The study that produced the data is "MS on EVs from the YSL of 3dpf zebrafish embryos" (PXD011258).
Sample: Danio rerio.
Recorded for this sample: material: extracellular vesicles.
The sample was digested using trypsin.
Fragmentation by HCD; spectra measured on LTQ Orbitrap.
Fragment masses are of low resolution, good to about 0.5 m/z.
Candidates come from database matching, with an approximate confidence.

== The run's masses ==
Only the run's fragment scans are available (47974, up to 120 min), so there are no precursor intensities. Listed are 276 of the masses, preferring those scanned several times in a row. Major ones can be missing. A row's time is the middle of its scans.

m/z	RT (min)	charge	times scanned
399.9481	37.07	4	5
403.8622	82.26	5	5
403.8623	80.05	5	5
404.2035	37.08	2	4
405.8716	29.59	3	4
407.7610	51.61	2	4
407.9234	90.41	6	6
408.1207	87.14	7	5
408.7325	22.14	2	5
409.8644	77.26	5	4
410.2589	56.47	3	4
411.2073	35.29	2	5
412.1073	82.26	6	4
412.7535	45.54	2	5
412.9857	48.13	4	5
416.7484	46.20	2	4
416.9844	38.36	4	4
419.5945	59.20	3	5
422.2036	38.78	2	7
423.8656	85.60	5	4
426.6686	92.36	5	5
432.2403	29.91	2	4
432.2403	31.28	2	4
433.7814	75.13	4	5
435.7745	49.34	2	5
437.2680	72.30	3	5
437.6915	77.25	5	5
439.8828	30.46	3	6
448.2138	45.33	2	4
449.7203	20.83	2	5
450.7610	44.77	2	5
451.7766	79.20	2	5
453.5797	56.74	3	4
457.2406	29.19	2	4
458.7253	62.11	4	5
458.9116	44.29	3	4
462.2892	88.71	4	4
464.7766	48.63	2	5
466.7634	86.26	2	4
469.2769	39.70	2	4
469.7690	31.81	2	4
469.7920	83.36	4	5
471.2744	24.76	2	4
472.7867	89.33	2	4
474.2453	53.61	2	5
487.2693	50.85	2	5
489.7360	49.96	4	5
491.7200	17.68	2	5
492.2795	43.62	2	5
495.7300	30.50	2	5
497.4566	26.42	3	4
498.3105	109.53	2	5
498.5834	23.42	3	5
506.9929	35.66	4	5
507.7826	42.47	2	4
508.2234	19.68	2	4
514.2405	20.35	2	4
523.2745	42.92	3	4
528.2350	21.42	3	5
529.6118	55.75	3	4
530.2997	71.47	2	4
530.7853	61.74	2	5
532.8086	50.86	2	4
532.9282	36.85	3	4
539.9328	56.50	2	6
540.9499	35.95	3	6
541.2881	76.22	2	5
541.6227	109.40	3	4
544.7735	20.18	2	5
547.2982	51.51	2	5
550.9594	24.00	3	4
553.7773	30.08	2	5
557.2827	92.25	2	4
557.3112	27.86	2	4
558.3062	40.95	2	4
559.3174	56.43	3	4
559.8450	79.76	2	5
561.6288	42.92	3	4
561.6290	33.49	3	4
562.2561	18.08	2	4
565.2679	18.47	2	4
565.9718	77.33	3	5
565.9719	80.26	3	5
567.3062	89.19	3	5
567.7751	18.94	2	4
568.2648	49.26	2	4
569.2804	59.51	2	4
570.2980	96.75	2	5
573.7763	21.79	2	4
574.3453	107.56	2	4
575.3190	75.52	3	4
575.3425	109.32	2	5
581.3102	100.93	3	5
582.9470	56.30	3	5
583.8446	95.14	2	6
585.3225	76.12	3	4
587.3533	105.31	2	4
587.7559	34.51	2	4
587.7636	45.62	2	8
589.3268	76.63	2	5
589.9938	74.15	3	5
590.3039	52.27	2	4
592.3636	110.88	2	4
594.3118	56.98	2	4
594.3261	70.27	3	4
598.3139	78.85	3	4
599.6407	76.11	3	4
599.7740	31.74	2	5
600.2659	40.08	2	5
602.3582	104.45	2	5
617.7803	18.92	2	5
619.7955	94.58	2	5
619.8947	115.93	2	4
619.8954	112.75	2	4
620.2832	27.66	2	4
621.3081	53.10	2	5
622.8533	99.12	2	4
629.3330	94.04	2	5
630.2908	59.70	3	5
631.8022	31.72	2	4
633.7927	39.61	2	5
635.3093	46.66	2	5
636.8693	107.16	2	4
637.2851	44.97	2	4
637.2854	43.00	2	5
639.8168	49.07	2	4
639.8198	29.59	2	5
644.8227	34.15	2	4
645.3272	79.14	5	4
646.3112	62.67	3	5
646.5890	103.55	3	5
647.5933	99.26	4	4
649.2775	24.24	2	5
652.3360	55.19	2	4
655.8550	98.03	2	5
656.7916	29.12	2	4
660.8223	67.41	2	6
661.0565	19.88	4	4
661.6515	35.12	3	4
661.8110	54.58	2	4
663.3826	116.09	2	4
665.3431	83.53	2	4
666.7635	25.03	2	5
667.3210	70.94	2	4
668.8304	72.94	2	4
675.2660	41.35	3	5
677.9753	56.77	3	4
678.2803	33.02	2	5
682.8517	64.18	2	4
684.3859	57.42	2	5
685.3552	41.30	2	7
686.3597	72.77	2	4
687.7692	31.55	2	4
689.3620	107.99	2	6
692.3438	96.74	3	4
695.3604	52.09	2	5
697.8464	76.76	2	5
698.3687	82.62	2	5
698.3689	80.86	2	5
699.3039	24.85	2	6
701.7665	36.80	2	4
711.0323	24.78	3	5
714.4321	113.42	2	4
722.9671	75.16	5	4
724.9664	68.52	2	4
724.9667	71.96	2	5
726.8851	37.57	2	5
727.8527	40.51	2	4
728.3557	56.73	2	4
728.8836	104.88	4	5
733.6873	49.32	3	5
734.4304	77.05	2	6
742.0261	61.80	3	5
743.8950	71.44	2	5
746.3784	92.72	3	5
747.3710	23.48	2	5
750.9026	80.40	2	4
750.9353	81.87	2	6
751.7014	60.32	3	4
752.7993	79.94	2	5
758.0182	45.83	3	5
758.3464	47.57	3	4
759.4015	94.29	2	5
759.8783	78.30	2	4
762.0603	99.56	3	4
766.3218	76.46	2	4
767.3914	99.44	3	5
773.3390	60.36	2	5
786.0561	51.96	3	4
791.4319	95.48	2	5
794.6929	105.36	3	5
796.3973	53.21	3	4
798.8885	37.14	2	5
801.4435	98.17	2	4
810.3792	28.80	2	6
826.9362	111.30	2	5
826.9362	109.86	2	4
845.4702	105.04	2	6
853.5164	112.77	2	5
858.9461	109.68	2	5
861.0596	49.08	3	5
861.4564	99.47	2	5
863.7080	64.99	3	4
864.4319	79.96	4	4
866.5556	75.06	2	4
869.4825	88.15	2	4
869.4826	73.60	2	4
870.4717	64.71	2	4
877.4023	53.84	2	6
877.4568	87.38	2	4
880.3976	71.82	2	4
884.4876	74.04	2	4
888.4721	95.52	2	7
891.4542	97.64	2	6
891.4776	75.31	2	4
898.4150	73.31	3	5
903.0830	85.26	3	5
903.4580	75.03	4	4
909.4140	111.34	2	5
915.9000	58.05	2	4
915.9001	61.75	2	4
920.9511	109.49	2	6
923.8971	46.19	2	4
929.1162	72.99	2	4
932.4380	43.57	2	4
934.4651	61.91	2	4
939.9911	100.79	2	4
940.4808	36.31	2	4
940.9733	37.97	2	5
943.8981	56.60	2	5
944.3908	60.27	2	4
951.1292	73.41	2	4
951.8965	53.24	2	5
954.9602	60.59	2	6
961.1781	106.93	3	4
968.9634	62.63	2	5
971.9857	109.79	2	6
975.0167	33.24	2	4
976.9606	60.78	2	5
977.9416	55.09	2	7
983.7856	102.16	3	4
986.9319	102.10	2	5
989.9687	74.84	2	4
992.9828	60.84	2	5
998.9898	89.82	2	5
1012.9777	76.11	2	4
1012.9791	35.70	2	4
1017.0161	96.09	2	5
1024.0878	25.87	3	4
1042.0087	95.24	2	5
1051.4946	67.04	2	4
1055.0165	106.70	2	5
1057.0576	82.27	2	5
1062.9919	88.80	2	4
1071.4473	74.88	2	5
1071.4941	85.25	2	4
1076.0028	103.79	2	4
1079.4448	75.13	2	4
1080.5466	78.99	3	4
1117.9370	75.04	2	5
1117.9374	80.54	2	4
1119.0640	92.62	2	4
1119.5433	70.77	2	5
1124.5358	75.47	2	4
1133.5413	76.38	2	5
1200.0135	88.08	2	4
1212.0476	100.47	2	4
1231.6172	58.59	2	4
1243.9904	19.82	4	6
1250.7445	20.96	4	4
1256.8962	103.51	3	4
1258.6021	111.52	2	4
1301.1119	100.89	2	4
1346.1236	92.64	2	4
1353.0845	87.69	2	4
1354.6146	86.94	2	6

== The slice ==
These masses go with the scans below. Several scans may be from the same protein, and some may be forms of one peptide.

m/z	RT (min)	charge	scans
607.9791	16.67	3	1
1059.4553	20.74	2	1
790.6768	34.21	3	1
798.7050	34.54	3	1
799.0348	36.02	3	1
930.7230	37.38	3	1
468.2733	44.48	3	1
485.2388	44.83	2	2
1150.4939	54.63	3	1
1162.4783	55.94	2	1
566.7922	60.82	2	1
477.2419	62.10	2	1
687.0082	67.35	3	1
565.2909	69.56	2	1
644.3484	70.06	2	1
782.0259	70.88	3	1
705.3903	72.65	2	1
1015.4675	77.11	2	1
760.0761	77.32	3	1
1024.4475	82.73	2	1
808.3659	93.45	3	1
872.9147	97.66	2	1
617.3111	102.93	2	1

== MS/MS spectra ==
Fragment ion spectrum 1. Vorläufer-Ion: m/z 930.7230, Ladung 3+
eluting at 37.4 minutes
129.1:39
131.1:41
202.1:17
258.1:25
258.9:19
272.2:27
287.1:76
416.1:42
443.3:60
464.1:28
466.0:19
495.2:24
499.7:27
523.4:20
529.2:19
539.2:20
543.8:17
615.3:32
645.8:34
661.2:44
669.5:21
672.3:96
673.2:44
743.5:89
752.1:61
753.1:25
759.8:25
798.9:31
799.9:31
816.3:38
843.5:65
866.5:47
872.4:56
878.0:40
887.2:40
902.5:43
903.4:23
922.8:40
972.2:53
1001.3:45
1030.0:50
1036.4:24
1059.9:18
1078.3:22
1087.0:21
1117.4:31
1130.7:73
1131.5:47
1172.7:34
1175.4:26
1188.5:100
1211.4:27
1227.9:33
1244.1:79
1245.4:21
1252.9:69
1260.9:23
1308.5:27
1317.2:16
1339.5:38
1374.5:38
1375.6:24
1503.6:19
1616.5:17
Top candidate: SAQEDSDDNNVLKEEDEEAGGDGNPR
Chance of being right: 99%
Not ruled out: none found
Matched peaks: 1188.5 [y22++], 672.3 [y7], 287.1 [b3], 1130.7 [y21++], 1252.9 [y23++], 752.1 [y14++], 443.3 [y4], 872.4 [y9], 972.2 [y18++], 1001.3 [y10], 673.2 [y7 13C], 416.1 [b4], 131.1 [a2], 878.0 [y24+++], 1374.5 [y13], 615.3 [y6], 1117.4 [b21++], 1308.5 [b25++], 272.2 [y2], 1175.4 [b11], 1375.6 [y13 13C], 1245.4 [y12], 1087.0 [y20++], 539.2 [b10++ or y15+++], 1059.9 [b19++]

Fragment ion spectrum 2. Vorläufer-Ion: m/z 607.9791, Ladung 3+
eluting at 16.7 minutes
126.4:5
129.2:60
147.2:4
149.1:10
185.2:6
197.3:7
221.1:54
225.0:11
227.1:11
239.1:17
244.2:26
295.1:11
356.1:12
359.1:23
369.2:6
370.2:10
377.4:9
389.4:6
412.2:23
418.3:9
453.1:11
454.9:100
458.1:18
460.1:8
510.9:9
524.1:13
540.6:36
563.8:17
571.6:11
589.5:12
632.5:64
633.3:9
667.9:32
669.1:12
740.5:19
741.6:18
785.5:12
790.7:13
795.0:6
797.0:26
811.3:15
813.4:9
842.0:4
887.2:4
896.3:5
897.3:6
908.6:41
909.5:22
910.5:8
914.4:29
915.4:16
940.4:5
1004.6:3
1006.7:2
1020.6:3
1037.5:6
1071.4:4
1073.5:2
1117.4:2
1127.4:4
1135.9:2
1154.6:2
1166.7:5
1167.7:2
Top candidate: TKEEAPEEPAAEKPAPK
Chance of being right: 99%
Not ruled out: none found
Matched peaks: 454.9 [y9++], 632.5 [y12++], 129.2 [y1-H2O], 908.6 [y9], 540.6 [y5], 667.9 [y13++], 914.4 [b8], 244.2 [y2], 797.0 [y15++], 359.1 [b3], 412.2 [y4], 909.5 [y9 13C], 740.5 [y7], 458.1 [b8++], 915.4 [b8 13C], 811.3 [y8], 785.5 [b7], 227.1 [y2-NH3], 460.1 [a4], 897.3 [b8-NH3], 1037.5 [y10], 896.3 [b8-H2O], 1166.7 [y11], 147.2 [y1], 1020.6 [y10-NH3], 1167.7 [y11 13C]

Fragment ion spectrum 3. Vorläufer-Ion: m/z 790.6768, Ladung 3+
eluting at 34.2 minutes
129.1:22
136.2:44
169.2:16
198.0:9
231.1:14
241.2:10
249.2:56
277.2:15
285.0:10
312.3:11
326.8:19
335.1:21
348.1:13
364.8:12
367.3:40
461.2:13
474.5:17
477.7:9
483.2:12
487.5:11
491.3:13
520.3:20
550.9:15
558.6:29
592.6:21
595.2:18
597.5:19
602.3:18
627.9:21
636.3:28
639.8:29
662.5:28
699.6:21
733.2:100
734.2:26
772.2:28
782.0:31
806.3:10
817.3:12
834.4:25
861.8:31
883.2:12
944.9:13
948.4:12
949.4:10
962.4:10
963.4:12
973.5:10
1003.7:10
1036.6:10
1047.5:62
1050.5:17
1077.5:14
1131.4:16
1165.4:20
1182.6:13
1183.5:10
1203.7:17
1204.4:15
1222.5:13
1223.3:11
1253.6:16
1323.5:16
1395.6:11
Top candidate: YIAADKDGNVTGDSETPGEDC(cam)R
Chance of being right: 99%
Not ruled out: none found
Matched peaks: 733.2 [y6], 1047.5 [b10 or y20++], 249.2 [a2], 136.2 [Imm-Y], 367.3 [y6++], 636.3 [y5], 734.2 [y6 13C], 834.4 [y7 or b8], 335.1 [y2], 1165.4 [y10], 1050.5 [y9], 1323.5 [y12], 1204.4 [y11-H2O], 277.2 [b2], 1222.5 [y11], 348.1 [b3], 948.4 [b9], 963.4 [y8], 817.3 [b8-NH3 or y7-NH3], 1223.3 [y11 13C]

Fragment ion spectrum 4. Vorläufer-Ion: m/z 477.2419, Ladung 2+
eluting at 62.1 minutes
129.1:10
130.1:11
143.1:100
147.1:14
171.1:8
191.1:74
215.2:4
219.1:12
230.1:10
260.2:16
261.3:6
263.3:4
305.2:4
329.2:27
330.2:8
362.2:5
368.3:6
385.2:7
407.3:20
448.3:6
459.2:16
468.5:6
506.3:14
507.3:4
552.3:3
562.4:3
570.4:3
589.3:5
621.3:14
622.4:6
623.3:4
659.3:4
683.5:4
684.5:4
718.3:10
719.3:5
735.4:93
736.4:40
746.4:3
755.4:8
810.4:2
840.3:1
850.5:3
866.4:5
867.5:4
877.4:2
Top candidate: SMNDVFLK
Chance of being right: 99%
Not ruled out: none found
Matched peaks: 735.4 [y6], 191.1 [a2], 736.4 [y6 13C], 407.3 [y3], 260.2 [y2], 621.3 [y5], 147.1 [y1], 506.3 [y4], 219.1 [b2], 130.1 [y1-NH3], 718.3 [y6-NH3], 129.1 [y1-H2O], 622.4 [y5 13C], 368.3 [y6++], 448.3 [b4], 719.3 [y6-NH3 13C], 866.4 [y7], 507.3 [y4 13C], 305.2 [a3]

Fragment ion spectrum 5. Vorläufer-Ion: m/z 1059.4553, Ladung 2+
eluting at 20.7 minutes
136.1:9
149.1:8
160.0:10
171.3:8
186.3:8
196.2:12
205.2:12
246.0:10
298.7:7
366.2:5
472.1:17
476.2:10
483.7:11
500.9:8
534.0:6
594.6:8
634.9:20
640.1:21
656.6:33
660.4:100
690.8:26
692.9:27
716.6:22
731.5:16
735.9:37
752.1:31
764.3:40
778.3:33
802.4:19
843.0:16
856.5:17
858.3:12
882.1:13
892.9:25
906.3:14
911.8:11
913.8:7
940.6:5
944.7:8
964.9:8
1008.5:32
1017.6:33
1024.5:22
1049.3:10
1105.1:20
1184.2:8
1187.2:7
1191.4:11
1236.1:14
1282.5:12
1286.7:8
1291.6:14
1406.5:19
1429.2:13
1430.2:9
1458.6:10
Top candidate: no confident match

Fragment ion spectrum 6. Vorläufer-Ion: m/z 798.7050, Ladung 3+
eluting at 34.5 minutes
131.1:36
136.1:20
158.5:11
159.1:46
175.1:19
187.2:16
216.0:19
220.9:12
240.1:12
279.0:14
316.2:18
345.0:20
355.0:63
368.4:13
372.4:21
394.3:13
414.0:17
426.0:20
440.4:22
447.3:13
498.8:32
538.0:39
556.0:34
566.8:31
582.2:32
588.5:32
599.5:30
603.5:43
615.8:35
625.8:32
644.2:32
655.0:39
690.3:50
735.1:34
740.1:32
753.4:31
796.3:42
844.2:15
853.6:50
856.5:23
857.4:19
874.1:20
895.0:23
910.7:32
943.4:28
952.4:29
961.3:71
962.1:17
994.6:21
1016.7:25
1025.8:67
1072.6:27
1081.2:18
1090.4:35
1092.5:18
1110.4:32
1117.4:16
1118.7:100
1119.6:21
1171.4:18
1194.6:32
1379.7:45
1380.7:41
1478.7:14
Top candidate: SAGEETNNLVANHNSPNGVNAER
Chance of being right: 99%
Not ruled out: none found
Matched peaks: 1118.7 [y21++], 961.3 [y18++], 1025.8 [y19++], 853.6 [y16++], 690.3 [y13++], 159.1 [b2], 1379.7 [y13], 796.3 [y15++], 1380.7 [y13 13C], 655.0 [y12++], 131.1 [a2], 1090.4 [y20++], 740.1 [y14++], 1110.4 [b22++], 910.7 [y17++], 588.5 [y5], 1194.6 [y11], 943.4 [y9], 1016.7 [y19-H2O++], 856.5 [y8], 895.0 [b18-H2O++], 216.0 [b3], 175.1 [y1], 1081.2 [y20-H2O++], 1478.7 [y14]

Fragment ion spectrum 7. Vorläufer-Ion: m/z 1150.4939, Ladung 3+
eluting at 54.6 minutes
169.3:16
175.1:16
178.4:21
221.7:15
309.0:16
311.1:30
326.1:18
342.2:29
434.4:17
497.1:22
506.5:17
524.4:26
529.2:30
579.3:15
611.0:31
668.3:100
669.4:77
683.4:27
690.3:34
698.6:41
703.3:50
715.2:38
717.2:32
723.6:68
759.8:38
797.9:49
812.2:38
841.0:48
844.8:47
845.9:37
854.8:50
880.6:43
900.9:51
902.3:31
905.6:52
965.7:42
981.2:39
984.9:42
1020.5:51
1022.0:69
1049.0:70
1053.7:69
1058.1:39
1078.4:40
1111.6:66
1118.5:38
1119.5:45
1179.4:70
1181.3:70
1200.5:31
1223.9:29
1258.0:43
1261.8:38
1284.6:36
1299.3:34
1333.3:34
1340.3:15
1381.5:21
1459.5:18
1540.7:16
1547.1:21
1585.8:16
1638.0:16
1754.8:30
Top candidate: unidentified

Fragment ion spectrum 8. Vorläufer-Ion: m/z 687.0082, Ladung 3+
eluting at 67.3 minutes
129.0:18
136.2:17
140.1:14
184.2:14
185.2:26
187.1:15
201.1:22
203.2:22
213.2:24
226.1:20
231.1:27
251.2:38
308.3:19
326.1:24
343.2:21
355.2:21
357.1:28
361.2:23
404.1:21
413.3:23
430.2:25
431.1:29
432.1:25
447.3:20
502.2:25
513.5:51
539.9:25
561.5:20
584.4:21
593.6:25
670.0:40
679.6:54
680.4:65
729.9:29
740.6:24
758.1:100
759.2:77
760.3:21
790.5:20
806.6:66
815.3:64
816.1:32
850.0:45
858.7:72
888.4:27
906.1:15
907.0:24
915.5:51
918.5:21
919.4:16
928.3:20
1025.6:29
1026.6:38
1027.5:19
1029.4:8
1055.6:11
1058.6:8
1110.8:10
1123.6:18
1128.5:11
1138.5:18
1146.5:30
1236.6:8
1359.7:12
Top candidate: ETLSNGVGYLHEGLSPTER
Chance of being right: 99%
Not ruled out: none found
Matched peaks: 758.1 [y14++], 858.7 [y16++], 815.3 [y15++], 679.6 [b13++ or y12++], 513.5 [y9++], 1025.6 [y9], 729.9 [y13++], 431.1 [b4], 231.1 [b2], 888.4 [y8], 502.2 [y4], 326.1 [b3-H2O], 213.2 [b2-H2O], 413.3 [b4-H2O], 203.2 [y3++ or a2], 584.4 [b6-H2O], 1138.5 [y10], 136.2 [Imm-Y], 906.1 [y17-H2O++]

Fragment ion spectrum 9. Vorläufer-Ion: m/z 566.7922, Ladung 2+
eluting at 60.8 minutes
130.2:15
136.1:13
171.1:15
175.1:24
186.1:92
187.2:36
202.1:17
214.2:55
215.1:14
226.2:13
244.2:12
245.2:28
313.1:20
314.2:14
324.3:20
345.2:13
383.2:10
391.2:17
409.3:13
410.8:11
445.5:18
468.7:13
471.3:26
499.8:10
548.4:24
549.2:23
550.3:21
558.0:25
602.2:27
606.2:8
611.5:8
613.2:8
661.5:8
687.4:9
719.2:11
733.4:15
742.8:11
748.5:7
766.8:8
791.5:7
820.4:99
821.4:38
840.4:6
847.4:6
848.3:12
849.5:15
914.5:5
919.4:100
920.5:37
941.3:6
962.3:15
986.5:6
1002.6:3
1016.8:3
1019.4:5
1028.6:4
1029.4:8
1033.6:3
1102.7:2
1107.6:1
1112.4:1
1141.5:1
Top candidate: NVVSMAADVAR
Chance of being right: 98%
Not ruled out: none found
Matched peaks: 919.4 [y9], 820.4 [y8], 186.1 [a2], 214.2 [b2], 821.4 [y8 13C], 920.5 [y9 13C], 602.2 [y6 or b6], 558.0 [precursor-H2O++], 175.1 [y1], 313.1 [b3], 733.4 [y7], 345.2 [y3], 410.8 [y8++], 383.2 [b4-NH3], 941.3 [b10-NH3]

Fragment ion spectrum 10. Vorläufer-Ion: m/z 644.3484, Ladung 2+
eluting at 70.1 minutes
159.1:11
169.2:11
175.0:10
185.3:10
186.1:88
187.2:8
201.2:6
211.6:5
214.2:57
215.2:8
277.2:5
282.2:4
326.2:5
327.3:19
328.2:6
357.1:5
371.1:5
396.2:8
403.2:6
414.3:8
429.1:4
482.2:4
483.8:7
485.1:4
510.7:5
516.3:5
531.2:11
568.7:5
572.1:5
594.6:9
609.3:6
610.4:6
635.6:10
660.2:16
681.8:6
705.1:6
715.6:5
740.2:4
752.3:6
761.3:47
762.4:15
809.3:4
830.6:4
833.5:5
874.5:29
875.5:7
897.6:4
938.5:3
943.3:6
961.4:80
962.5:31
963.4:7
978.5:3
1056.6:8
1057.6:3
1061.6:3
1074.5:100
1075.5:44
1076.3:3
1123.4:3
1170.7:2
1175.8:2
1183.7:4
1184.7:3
Top candidate: NVLSLTEQVER
Chance of being right: 99%
Not ruled out: none found
Matched peaks: 1074.5 [y9], 186.1 [a2], 961.4 [y8], 214.2 [b2], 761.3 [y6], 1075.5 [y9 13C], 962.5 [y8 13C], 874.5 [y7], 327.3 [b3], 660.2 [y5], 762.4 [y6 13C], 531.2 [y4], 175.0 [y1], 635.6 [precursor-H2O++], 414.3 [b4], 396.2 [b4-H2O], 1056.6 [y9-H2O], 875.5 [y7 13C], 403.2 [y3]

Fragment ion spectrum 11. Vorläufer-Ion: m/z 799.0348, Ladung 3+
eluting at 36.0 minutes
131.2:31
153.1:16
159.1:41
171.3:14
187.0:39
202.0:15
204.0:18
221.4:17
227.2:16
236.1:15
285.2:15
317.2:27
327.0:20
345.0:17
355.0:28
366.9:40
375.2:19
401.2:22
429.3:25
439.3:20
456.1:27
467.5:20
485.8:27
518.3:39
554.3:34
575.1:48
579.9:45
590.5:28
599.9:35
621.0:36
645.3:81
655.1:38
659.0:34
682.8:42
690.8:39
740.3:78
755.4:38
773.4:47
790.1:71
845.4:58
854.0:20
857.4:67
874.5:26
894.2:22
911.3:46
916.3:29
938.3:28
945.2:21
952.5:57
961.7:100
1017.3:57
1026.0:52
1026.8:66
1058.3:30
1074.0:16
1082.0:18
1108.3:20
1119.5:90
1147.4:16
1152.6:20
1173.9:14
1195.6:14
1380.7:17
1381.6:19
Relative to scan 6, this peptide measures about 0.99 Da heavier. Recurring here: scan 6's b2, y12++, y13++, y14++, y16++, y18++ and y19++.
Top candidate: SAGEETNNLVANHNSPN(deam)GVNAER
Chance of being right: 95%
Not ruled out: none found
Matched peaks: 961.7 [y18++], 1119.5 [y21++], 645.3 [y6], 740.3 [y14++], 857.4 [y8], 1026.0 [y19++], 575.1 [b6], 911.3 [y17++], 159.1 [b2], 690.8 [y13++], 655.1 [y12++], 131.2 [a2], 1058.3 [y10], 916.3 [b9], 317.2 [a4], 456.1 [b5-H2O], 429.3 [y8++], 945.2 [b19-H2O++], 854.0 [y16++], 327.0 [b4-H2O], 375.2 [y3], 1381.6 [y13 13C], 1380.7 [y13], 345.0 [b4], 1195.6 [y11]

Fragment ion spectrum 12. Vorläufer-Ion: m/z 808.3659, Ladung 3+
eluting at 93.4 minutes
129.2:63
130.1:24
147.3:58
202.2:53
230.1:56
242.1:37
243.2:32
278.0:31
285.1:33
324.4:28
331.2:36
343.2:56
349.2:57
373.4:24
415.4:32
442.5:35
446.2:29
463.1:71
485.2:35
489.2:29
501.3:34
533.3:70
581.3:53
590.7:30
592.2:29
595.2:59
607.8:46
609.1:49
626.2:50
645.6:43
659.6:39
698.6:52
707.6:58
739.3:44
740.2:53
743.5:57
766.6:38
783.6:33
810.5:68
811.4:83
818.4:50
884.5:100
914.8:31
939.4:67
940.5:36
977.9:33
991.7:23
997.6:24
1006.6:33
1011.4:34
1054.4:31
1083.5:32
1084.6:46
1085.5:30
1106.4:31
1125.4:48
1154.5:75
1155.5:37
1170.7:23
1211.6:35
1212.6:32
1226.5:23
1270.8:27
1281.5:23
Top candidate: GTVVDHPDFDAGSDAEALYNAMK
Chance of being right: 99%
Not ruled out: none found
Matched peaks: 1154.5 [b11], 463.1 [y4], 810.5 [y7], 939.4 [y8], 707.6 [b14++], 147.3 [y1], 349.2 [y3], 230.1 [a3], 626.2 [y5], 1125.4 [y10], 739.3 [y6], 1155.5 [b11 13C], 940.5 [y8 13C], 331.2 [y3-H2O], 1211.6 [b12], 1083.5 [y20++ or b10], 278.0 [y2], 592.2 [b6-NH3], 446.2 [y4-NH3]

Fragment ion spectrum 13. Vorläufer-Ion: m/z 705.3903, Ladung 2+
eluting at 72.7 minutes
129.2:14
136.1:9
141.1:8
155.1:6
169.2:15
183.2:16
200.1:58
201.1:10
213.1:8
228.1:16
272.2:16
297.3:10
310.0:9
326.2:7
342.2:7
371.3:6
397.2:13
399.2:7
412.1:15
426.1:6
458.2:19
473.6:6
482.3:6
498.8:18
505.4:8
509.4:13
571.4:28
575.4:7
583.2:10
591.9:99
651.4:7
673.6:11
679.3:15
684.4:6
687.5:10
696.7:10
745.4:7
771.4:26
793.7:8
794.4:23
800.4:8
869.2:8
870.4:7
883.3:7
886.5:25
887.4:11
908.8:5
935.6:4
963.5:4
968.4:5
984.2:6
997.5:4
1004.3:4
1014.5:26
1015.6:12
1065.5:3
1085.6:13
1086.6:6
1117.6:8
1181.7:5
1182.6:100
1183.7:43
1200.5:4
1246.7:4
Top candidate: NIPAQDSIISVPR
Chance of being right: 99%
Not ruled out: none found
Matched peaks: 1182.6 [y11], 591.9 [y11++], 200.1 [a2], 1183.7 [y11 13C], 571.4 [y5], 1014.5 [y9], 771.4 [y7], 886.5 [y8], 458.2 [y4], 498.8 [y9-H2O++], 272.2 [y2], 228.1 [b2], 1085.6 [y10], 1015.6 [y9 13C], 887.4 [y8 13C], 297.3 [a3], 684.4 [y6], 1086.6 [y10 13C], 371.3 [y3], 997.5 [y9-NH3], 935.6 [b9-NH3]

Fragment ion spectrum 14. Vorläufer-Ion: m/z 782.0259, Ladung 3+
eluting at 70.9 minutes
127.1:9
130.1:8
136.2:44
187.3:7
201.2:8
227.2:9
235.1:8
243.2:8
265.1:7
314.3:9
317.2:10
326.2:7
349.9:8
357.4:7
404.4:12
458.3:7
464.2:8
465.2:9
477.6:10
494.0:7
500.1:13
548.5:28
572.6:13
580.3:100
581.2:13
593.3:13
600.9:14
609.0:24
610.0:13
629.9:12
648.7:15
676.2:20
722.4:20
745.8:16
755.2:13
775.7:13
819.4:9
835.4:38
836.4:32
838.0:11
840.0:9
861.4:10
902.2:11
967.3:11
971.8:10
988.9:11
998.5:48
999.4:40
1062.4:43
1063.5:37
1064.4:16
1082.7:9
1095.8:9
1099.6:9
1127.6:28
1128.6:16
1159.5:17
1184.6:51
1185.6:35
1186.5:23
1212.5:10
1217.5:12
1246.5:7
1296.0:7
Top candidate: YRC(cam)ELLYEGPGDDEAAM(cam)GIK
Chance of being right: 15%
Not ruled out: YRC(cam)ELLYEGPGD(cam)DEAAMGIK - 10%; YRC(cam)ELLYEGPGDD(cam)EAAMGIK - 10%; YRC(cam)ELLYEGPGDDE(cam)AAMGIK - 5%; other - 60%
Matched peaks, assuming the first: 1184.6 [b9], 998.5 [b7], 136.2 [Imm-Y], 835.4 [b6], 1185.6 [b9 13C], 1127.6 [b8], 722.4 [b5], 1128.6 [b8 13C], 500.1 [b7++], 1217.5 [y12], 317.2 [y3], 1099.6 [b19++ or a8], 130.1 [y1-NH3], 243.2 [y2-NH3]

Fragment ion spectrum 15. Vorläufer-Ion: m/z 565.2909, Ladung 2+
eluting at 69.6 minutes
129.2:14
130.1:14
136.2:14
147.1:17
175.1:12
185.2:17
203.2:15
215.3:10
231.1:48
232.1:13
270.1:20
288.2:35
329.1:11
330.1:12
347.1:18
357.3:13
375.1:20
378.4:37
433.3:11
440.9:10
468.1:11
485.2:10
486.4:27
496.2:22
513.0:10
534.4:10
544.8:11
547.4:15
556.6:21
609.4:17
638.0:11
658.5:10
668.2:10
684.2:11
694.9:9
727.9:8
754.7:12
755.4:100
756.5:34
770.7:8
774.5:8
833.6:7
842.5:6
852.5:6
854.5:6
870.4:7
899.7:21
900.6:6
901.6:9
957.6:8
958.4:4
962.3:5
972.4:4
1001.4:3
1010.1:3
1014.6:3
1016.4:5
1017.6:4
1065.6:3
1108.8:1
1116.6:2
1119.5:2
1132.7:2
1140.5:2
Top candidate: DDGSPGDLLIK
Chance of being right: 99%
Not ruled out: none found
Matched peaks: 755.4 [y7], 231.1 [b2], 378.4 [y7++], 288.2 [b3], 756.5 [y7 13C], 486.4 [y4], 556.6 [precursor-H2O++], 899.7 [y9], 375.1 [b4], 270.1 [b3-H2O], 347.1 [a4], 147.1 [y1], 203.2 [a2], 129.2 [y1-H2O], 658.5 [y6], 870.4 [b9], 900.6 [y9 13C], 842.5 [y8], 852.5 [b9-H2O], 1014.6 [y10]

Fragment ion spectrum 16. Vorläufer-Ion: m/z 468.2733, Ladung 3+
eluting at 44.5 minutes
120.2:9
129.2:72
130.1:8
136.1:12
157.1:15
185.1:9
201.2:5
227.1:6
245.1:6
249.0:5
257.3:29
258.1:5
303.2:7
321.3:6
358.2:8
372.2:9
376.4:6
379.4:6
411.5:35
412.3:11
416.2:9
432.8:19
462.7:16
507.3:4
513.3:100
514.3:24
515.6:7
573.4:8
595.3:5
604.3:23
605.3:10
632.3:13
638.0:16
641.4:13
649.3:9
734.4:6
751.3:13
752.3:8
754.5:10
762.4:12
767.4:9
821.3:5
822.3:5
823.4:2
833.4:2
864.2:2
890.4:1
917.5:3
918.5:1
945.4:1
Top candidate: KEDLYLKPIQR
Chance of being right: 99%
Not ruled out: none found
Matched peaks: 513.3 [y4], 257.3 [y4++], 514.3 [y4 13C], 638.0 [y10++], 157.1 [y1-H2O], 641.4 [y5], 632.3 [b5-NH3], 762.4 [b6], 136.1 [Imm-Y], 754.5 [y6], 416.2 [y3], 649.3 [b5], 573.4 [y9++], 303.2 [y2], 321.3 [y5++], 258.1 [b2], 917.5 [y7], 918.5 [y7 13C], 890.4 [b7]

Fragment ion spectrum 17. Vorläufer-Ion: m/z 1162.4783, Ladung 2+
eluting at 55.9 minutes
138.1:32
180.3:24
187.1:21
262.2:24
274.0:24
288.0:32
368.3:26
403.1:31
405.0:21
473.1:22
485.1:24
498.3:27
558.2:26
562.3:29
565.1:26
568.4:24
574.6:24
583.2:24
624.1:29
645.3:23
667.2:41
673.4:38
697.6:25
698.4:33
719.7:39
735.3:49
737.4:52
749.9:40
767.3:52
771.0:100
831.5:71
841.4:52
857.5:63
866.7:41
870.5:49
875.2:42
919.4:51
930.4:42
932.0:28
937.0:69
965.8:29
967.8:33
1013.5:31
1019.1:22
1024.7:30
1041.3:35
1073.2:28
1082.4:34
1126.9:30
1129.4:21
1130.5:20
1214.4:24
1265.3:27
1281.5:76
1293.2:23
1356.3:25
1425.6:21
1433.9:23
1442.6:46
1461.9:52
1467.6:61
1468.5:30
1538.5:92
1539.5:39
Top candidate: ASEDAQALADAC(cam)NADSDDLEDK
Chance of being right: 65%
Not ruled out: other - 35%
Matched peaks: 1538.5 [y14], 1281.5 [y11], 857.5 [b9], 1467.6 [y13], 1539.5 [y14 13C], 673.4 [b7], 288.0 [b3], 403.1 [b4], 1468.5 [y13 13C], 1126.9 [y21++], 262.2 [y2], 645.3 [a7], 1019.1 [y19++]

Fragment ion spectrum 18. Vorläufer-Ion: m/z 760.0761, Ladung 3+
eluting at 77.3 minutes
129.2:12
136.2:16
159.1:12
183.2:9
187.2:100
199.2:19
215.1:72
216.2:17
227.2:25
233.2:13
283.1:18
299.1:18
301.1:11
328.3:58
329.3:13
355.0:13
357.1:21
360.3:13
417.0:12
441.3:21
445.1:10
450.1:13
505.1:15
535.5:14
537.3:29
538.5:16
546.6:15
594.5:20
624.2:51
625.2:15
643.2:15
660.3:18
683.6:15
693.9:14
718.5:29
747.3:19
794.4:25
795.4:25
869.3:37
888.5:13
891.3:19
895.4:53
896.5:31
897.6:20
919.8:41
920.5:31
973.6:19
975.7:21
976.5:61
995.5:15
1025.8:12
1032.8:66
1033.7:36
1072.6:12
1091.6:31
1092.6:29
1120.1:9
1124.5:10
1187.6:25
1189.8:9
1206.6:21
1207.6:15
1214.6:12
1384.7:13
Top candidate: TIIITSDVTKDPVTGLSSTSSR
Chance of being right: 99%
Not ruled out: none found
Matched peaks: 187.2 [a2], 215.1 [b2], 1032.8 [y20++], 328.3 [b3], 895.4 [y9], 624.2 [y6], 919.8 [y18++], 869.3 [y17++], 1091.6 [y11], 896.5 [y9 13C], 537.3 [y5], 718.5 [y14++], 794.4 [y8], 1187.6 [b11], 441.3 [b4], 1206.6 [y12], 594.5 [b11++], 625.2 [y6 13C], 1207.6 [y12 13C], 683.6 [b13-H2O++], 643.2 [b12++], 546.6 [y11++], 450.1 [y4], 1072.6 [b10]

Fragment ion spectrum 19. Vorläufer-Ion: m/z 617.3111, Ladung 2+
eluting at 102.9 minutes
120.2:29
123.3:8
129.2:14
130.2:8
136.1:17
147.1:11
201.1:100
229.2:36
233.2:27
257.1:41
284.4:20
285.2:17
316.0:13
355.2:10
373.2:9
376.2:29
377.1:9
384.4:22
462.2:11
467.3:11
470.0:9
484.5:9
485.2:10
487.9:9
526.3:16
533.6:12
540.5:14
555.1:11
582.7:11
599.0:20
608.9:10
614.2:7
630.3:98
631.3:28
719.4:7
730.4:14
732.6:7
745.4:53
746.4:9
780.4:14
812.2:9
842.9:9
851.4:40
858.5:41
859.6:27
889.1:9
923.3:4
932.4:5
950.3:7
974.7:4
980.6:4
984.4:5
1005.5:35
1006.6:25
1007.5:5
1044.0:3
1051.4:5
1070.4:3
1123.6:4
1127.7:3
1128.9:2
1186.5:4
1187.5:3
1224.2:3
Top candidate: DLFLDPAWEK
Chance of being right: 99%
Not ruled out: none found
Matched peaks: 201.1 [a2], 630.3 [y5], 745.4 [y6], 858.5 [y7], 229.2 [b2], 1005.5 [y8], 376.2 [b3], 120.2 [Imm-F], 631.3 [y5 13C], 859.6 [y7 13C], 1006.6 [y8 13C], 129.2 [y1-H2O], 316.0 [y5++], 462.2 [y3], 147.1 [y1], 373.2 [y6++], 746.4 [y6 13C], 377.1 [b3 13C]

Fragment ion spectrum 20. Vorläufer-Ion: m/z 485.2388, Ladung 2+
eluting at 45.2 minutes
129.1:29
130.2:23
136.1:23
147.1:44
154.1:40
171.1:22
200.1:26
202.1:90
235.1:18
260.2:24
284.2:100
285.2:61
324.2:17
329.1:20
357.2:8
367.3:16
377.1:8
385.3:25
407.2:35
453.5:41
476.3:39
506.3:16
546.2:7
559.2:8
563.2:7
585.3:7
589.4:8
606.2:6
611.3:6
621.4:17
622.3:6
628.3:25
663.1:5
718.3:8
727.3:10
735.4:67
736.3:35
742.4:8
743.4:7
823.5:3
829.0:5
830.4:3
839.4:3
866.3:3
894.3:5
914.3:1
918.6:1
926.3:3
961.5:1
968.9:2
Against scan 4, this peptide measures about 15.99 Da heavier. Recurring here: that scan's y1, y2, y3, y4, y5 and y6. Shifted by that mass: that scan's b2 to 235.1.
Top candidate: SM(ox)NDVFLK
Chance of being right: 99%
Not ruled out: none found
Matched peaks: 735.4 [y6], 147.1 [y1], 476.3 [precursor-H2O++], 407.2 [y3], 736.3 [y6 13C], 129.1 [y1-H2O], 260.2 [y2], 235.1 [b2], 621.4 [y5], 506.3 [y4], 718.3 [y6-NH3], 563.2 [b5], 546.2 [b5-NH3], 622.3 [y5 13C], 823.5 [b7]

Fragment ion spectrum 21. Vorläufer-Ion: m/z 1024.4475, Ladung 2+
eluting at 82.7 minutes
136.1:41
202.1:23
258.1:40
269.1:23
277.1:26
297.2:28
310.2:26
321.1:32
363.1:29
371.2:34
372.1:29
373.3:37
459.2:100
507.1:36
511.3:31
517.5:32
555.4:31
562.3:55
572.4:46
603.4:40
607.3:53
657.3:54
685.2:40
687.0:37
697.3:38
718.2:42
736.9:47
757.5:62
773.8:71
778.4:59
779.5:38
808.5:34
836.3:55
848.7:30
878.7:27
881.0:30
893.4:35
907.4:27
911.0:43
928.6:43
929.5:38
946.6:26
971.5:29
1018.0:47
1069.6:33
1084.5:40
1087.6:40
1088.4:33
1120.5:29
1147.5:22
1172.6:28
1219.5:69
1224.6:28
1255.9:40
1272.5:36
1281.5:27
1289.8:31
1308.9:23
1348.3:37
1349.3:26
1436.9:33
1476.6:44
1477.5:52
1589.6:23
Top candidate: SNQEIQEMC(cam)SAYQNAFK
Chance of being right: 99%
Not ruled out: none found
Matched peaks: 459.2 [b4], 1219.5 [y10], 607.3 [y5], 1476.6 [y12], 928.6 [y8], 136.1 [Imm-Y], 1120.5 [b9], 277.1 [y2-NH3], 202.1 [b2], 1589.6 [y13]

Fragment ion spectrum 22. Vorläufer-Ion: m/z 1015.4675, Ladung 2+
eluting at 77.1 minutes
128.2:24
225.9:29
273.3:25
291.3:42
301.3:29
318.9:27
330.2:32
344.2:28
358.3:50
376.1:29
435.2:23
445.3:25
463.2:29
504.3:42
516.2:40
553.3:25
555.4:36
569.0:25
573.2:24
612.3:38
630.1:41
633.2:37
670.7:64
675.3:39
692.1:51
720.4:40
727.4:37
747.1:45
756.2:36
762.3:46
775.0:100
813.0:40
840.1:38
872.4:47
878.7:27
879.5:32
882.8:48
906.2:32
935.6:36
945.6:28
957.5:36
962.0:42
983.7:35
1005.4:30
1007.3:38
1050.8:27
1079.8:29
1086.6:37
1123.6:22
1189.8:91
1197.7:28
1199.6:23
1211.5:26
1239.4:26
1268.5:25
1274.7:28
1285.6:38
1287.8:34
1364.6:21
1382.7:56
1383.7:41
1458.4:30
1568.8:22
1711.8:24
Top candidate: (ac)-LYGSAGGPPPEEAEEKDEL
Chance of being right: 35%
Not ruled out: other - 65%
Matched peaks: 1382.7 [y12], 692.1 [y12++], 762.3 [y6], 504.3 [y4], 291.3 [a2], 1383.7 [y12 13C], 630.1 [b7-H2O], 720.4 [y13++], 516.2 [b5-H2O], 1007.3 [precursor-NH3++], 1285.6 [y11], 727.4 [b8-H2O], 633.2 [y5], 376.1 [y3 or b3], 463.2 [b4], 301.3 [b2-H2O], 1197.7 [b12], 318.9 [b2], 445.3 [b4-H2O], 1268.5 [b13 or y11-NH3], 573.2 [b6-H2O], 1711.8 [y17], 128.2 [a1], 435.2 [a4], 1364.6 [y12-H2O]

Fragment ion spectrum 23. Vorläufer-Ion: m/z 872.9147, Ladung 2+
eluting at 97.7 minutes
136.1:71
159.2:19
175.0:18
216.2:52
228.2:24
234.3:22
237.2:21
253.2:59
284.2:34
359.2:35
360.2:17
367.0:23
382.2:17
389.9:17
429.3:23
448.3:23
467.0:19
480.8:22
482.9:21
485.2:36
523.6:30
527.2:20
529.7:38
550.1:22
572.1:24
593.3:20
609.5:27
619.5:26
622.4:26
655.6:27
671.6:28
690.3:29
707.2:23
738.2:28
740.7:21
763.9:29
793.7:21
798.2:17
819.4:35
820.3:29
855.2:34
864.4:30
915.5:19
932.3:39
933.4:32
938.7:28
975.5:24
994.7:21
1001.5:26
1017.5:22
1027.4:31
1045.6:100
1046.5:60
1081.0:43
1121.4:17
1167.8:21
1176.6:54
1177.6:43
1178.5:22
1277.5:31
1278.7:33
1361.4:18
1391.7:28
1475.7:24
Top candidate: SRDPAYELLMTGGTYA
Chance of being right: 99%
Not ruled out: none found
Matched peaks: 1045.6 [b9], 136.1 [Imm-Y], 1046.5 [b9 13C], 253.2 [y2], 1176.6 [b10], 216.2 [a2], 1177.6 [b10 13C], 932.3 [b8], 359.2 [b3], 819.4 [b7], 523.6 [b9++], 690.3 [b6], 1391.7 [b13], 1475.7 [b14-NH3], 527.2 [b5], 915.5 [b8-NH3], 467.0 [b8++]

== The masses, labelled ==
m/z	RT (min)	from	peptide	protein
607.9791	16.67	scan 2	TKEEAPEEPAAEKPAPK	ryr3
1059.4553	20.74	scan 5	unassigned	-
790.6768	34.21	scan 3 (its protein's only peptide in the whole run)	YIAADKDGNVTGDSETPGEDC(cam)R	fscn1a (rests on one peptide)
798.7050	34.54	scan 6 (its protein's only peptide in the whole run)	SAGEETNNLVANHNSPNGVNAER	slc30a1a (rests on one peptide)
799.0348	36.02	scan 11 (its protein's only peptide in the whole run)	SAGEETNNLVANHNSPN(deam)GVNAER	slc30a1a (rests on one peptide)
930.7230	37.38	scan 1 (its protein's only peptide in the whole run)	SAQEDSDDNNVLKEEDEEAGGDGNPR	slc12a7b (rests on one peptide)
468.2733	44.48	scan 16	KEDLYLKPIQR	eef2b
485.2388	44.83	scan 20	SM(ox)NDVFLK	tspan36
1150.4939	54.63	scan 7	unassigned	-
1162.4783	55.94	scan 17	ASEDAQALADAC(cam)NADSDDLEDK (uncertain)	anxa6, if the peptide is right
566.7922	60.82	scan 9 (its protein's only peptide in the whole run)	NVVSMAADVAR	ggt7 (rests on one peptide)
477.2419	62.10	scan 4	SMNDVFLK	tspan36
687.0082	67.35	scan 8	ETLSNGVGYLHEGLSPTER	snrnp200
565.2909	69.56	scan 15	DDGSPGDLLIK	alcama
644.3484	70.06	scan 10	NVLSLTEQVER	itgb3a
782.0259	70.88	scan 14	YRC(cam)ELLYEGPGDDEAAM(cam)GIK (only a guess)	eef2b, if the peptide is right
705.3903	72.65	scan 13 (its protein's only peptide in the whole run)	NIPAQDSIISVPR	adam9b (rests on one peptide)
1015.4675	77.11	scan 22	(ac)-LYGSAGGPPPEEAEEKDEL (only a guess)	hspa5, if the peptide is right
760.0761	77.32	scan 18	TIIITSDVTKDPVTGLSSTSSR	alcama
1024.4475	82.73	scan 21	SNQEIQEMC(cam)SAYQNAFK	anxa6
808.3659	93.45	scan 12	GTVVDHPDFDAGSDAEALYNAMK	anxa6
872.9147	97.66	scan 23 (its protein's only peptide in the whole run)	SRDPAYELLMTGGTYA	tspan3a (rests on one peptide)
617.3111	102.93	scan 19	DLFLDPAWEK	a variant or close relative of actn3b

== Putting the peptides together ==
- Scans 12 and 21: 2 peptides of Annexin (anxa6, A8KBY8). These scans cover residues 7-29 and 461-477 of its 667 residues. Scan 17 may belong here too.
- Scans 15 and 18: 2 peptides of CD166 antigen homolog A (alcama, Q90460). These scans cover residues 58-68 and 180-201 of its 564 residues.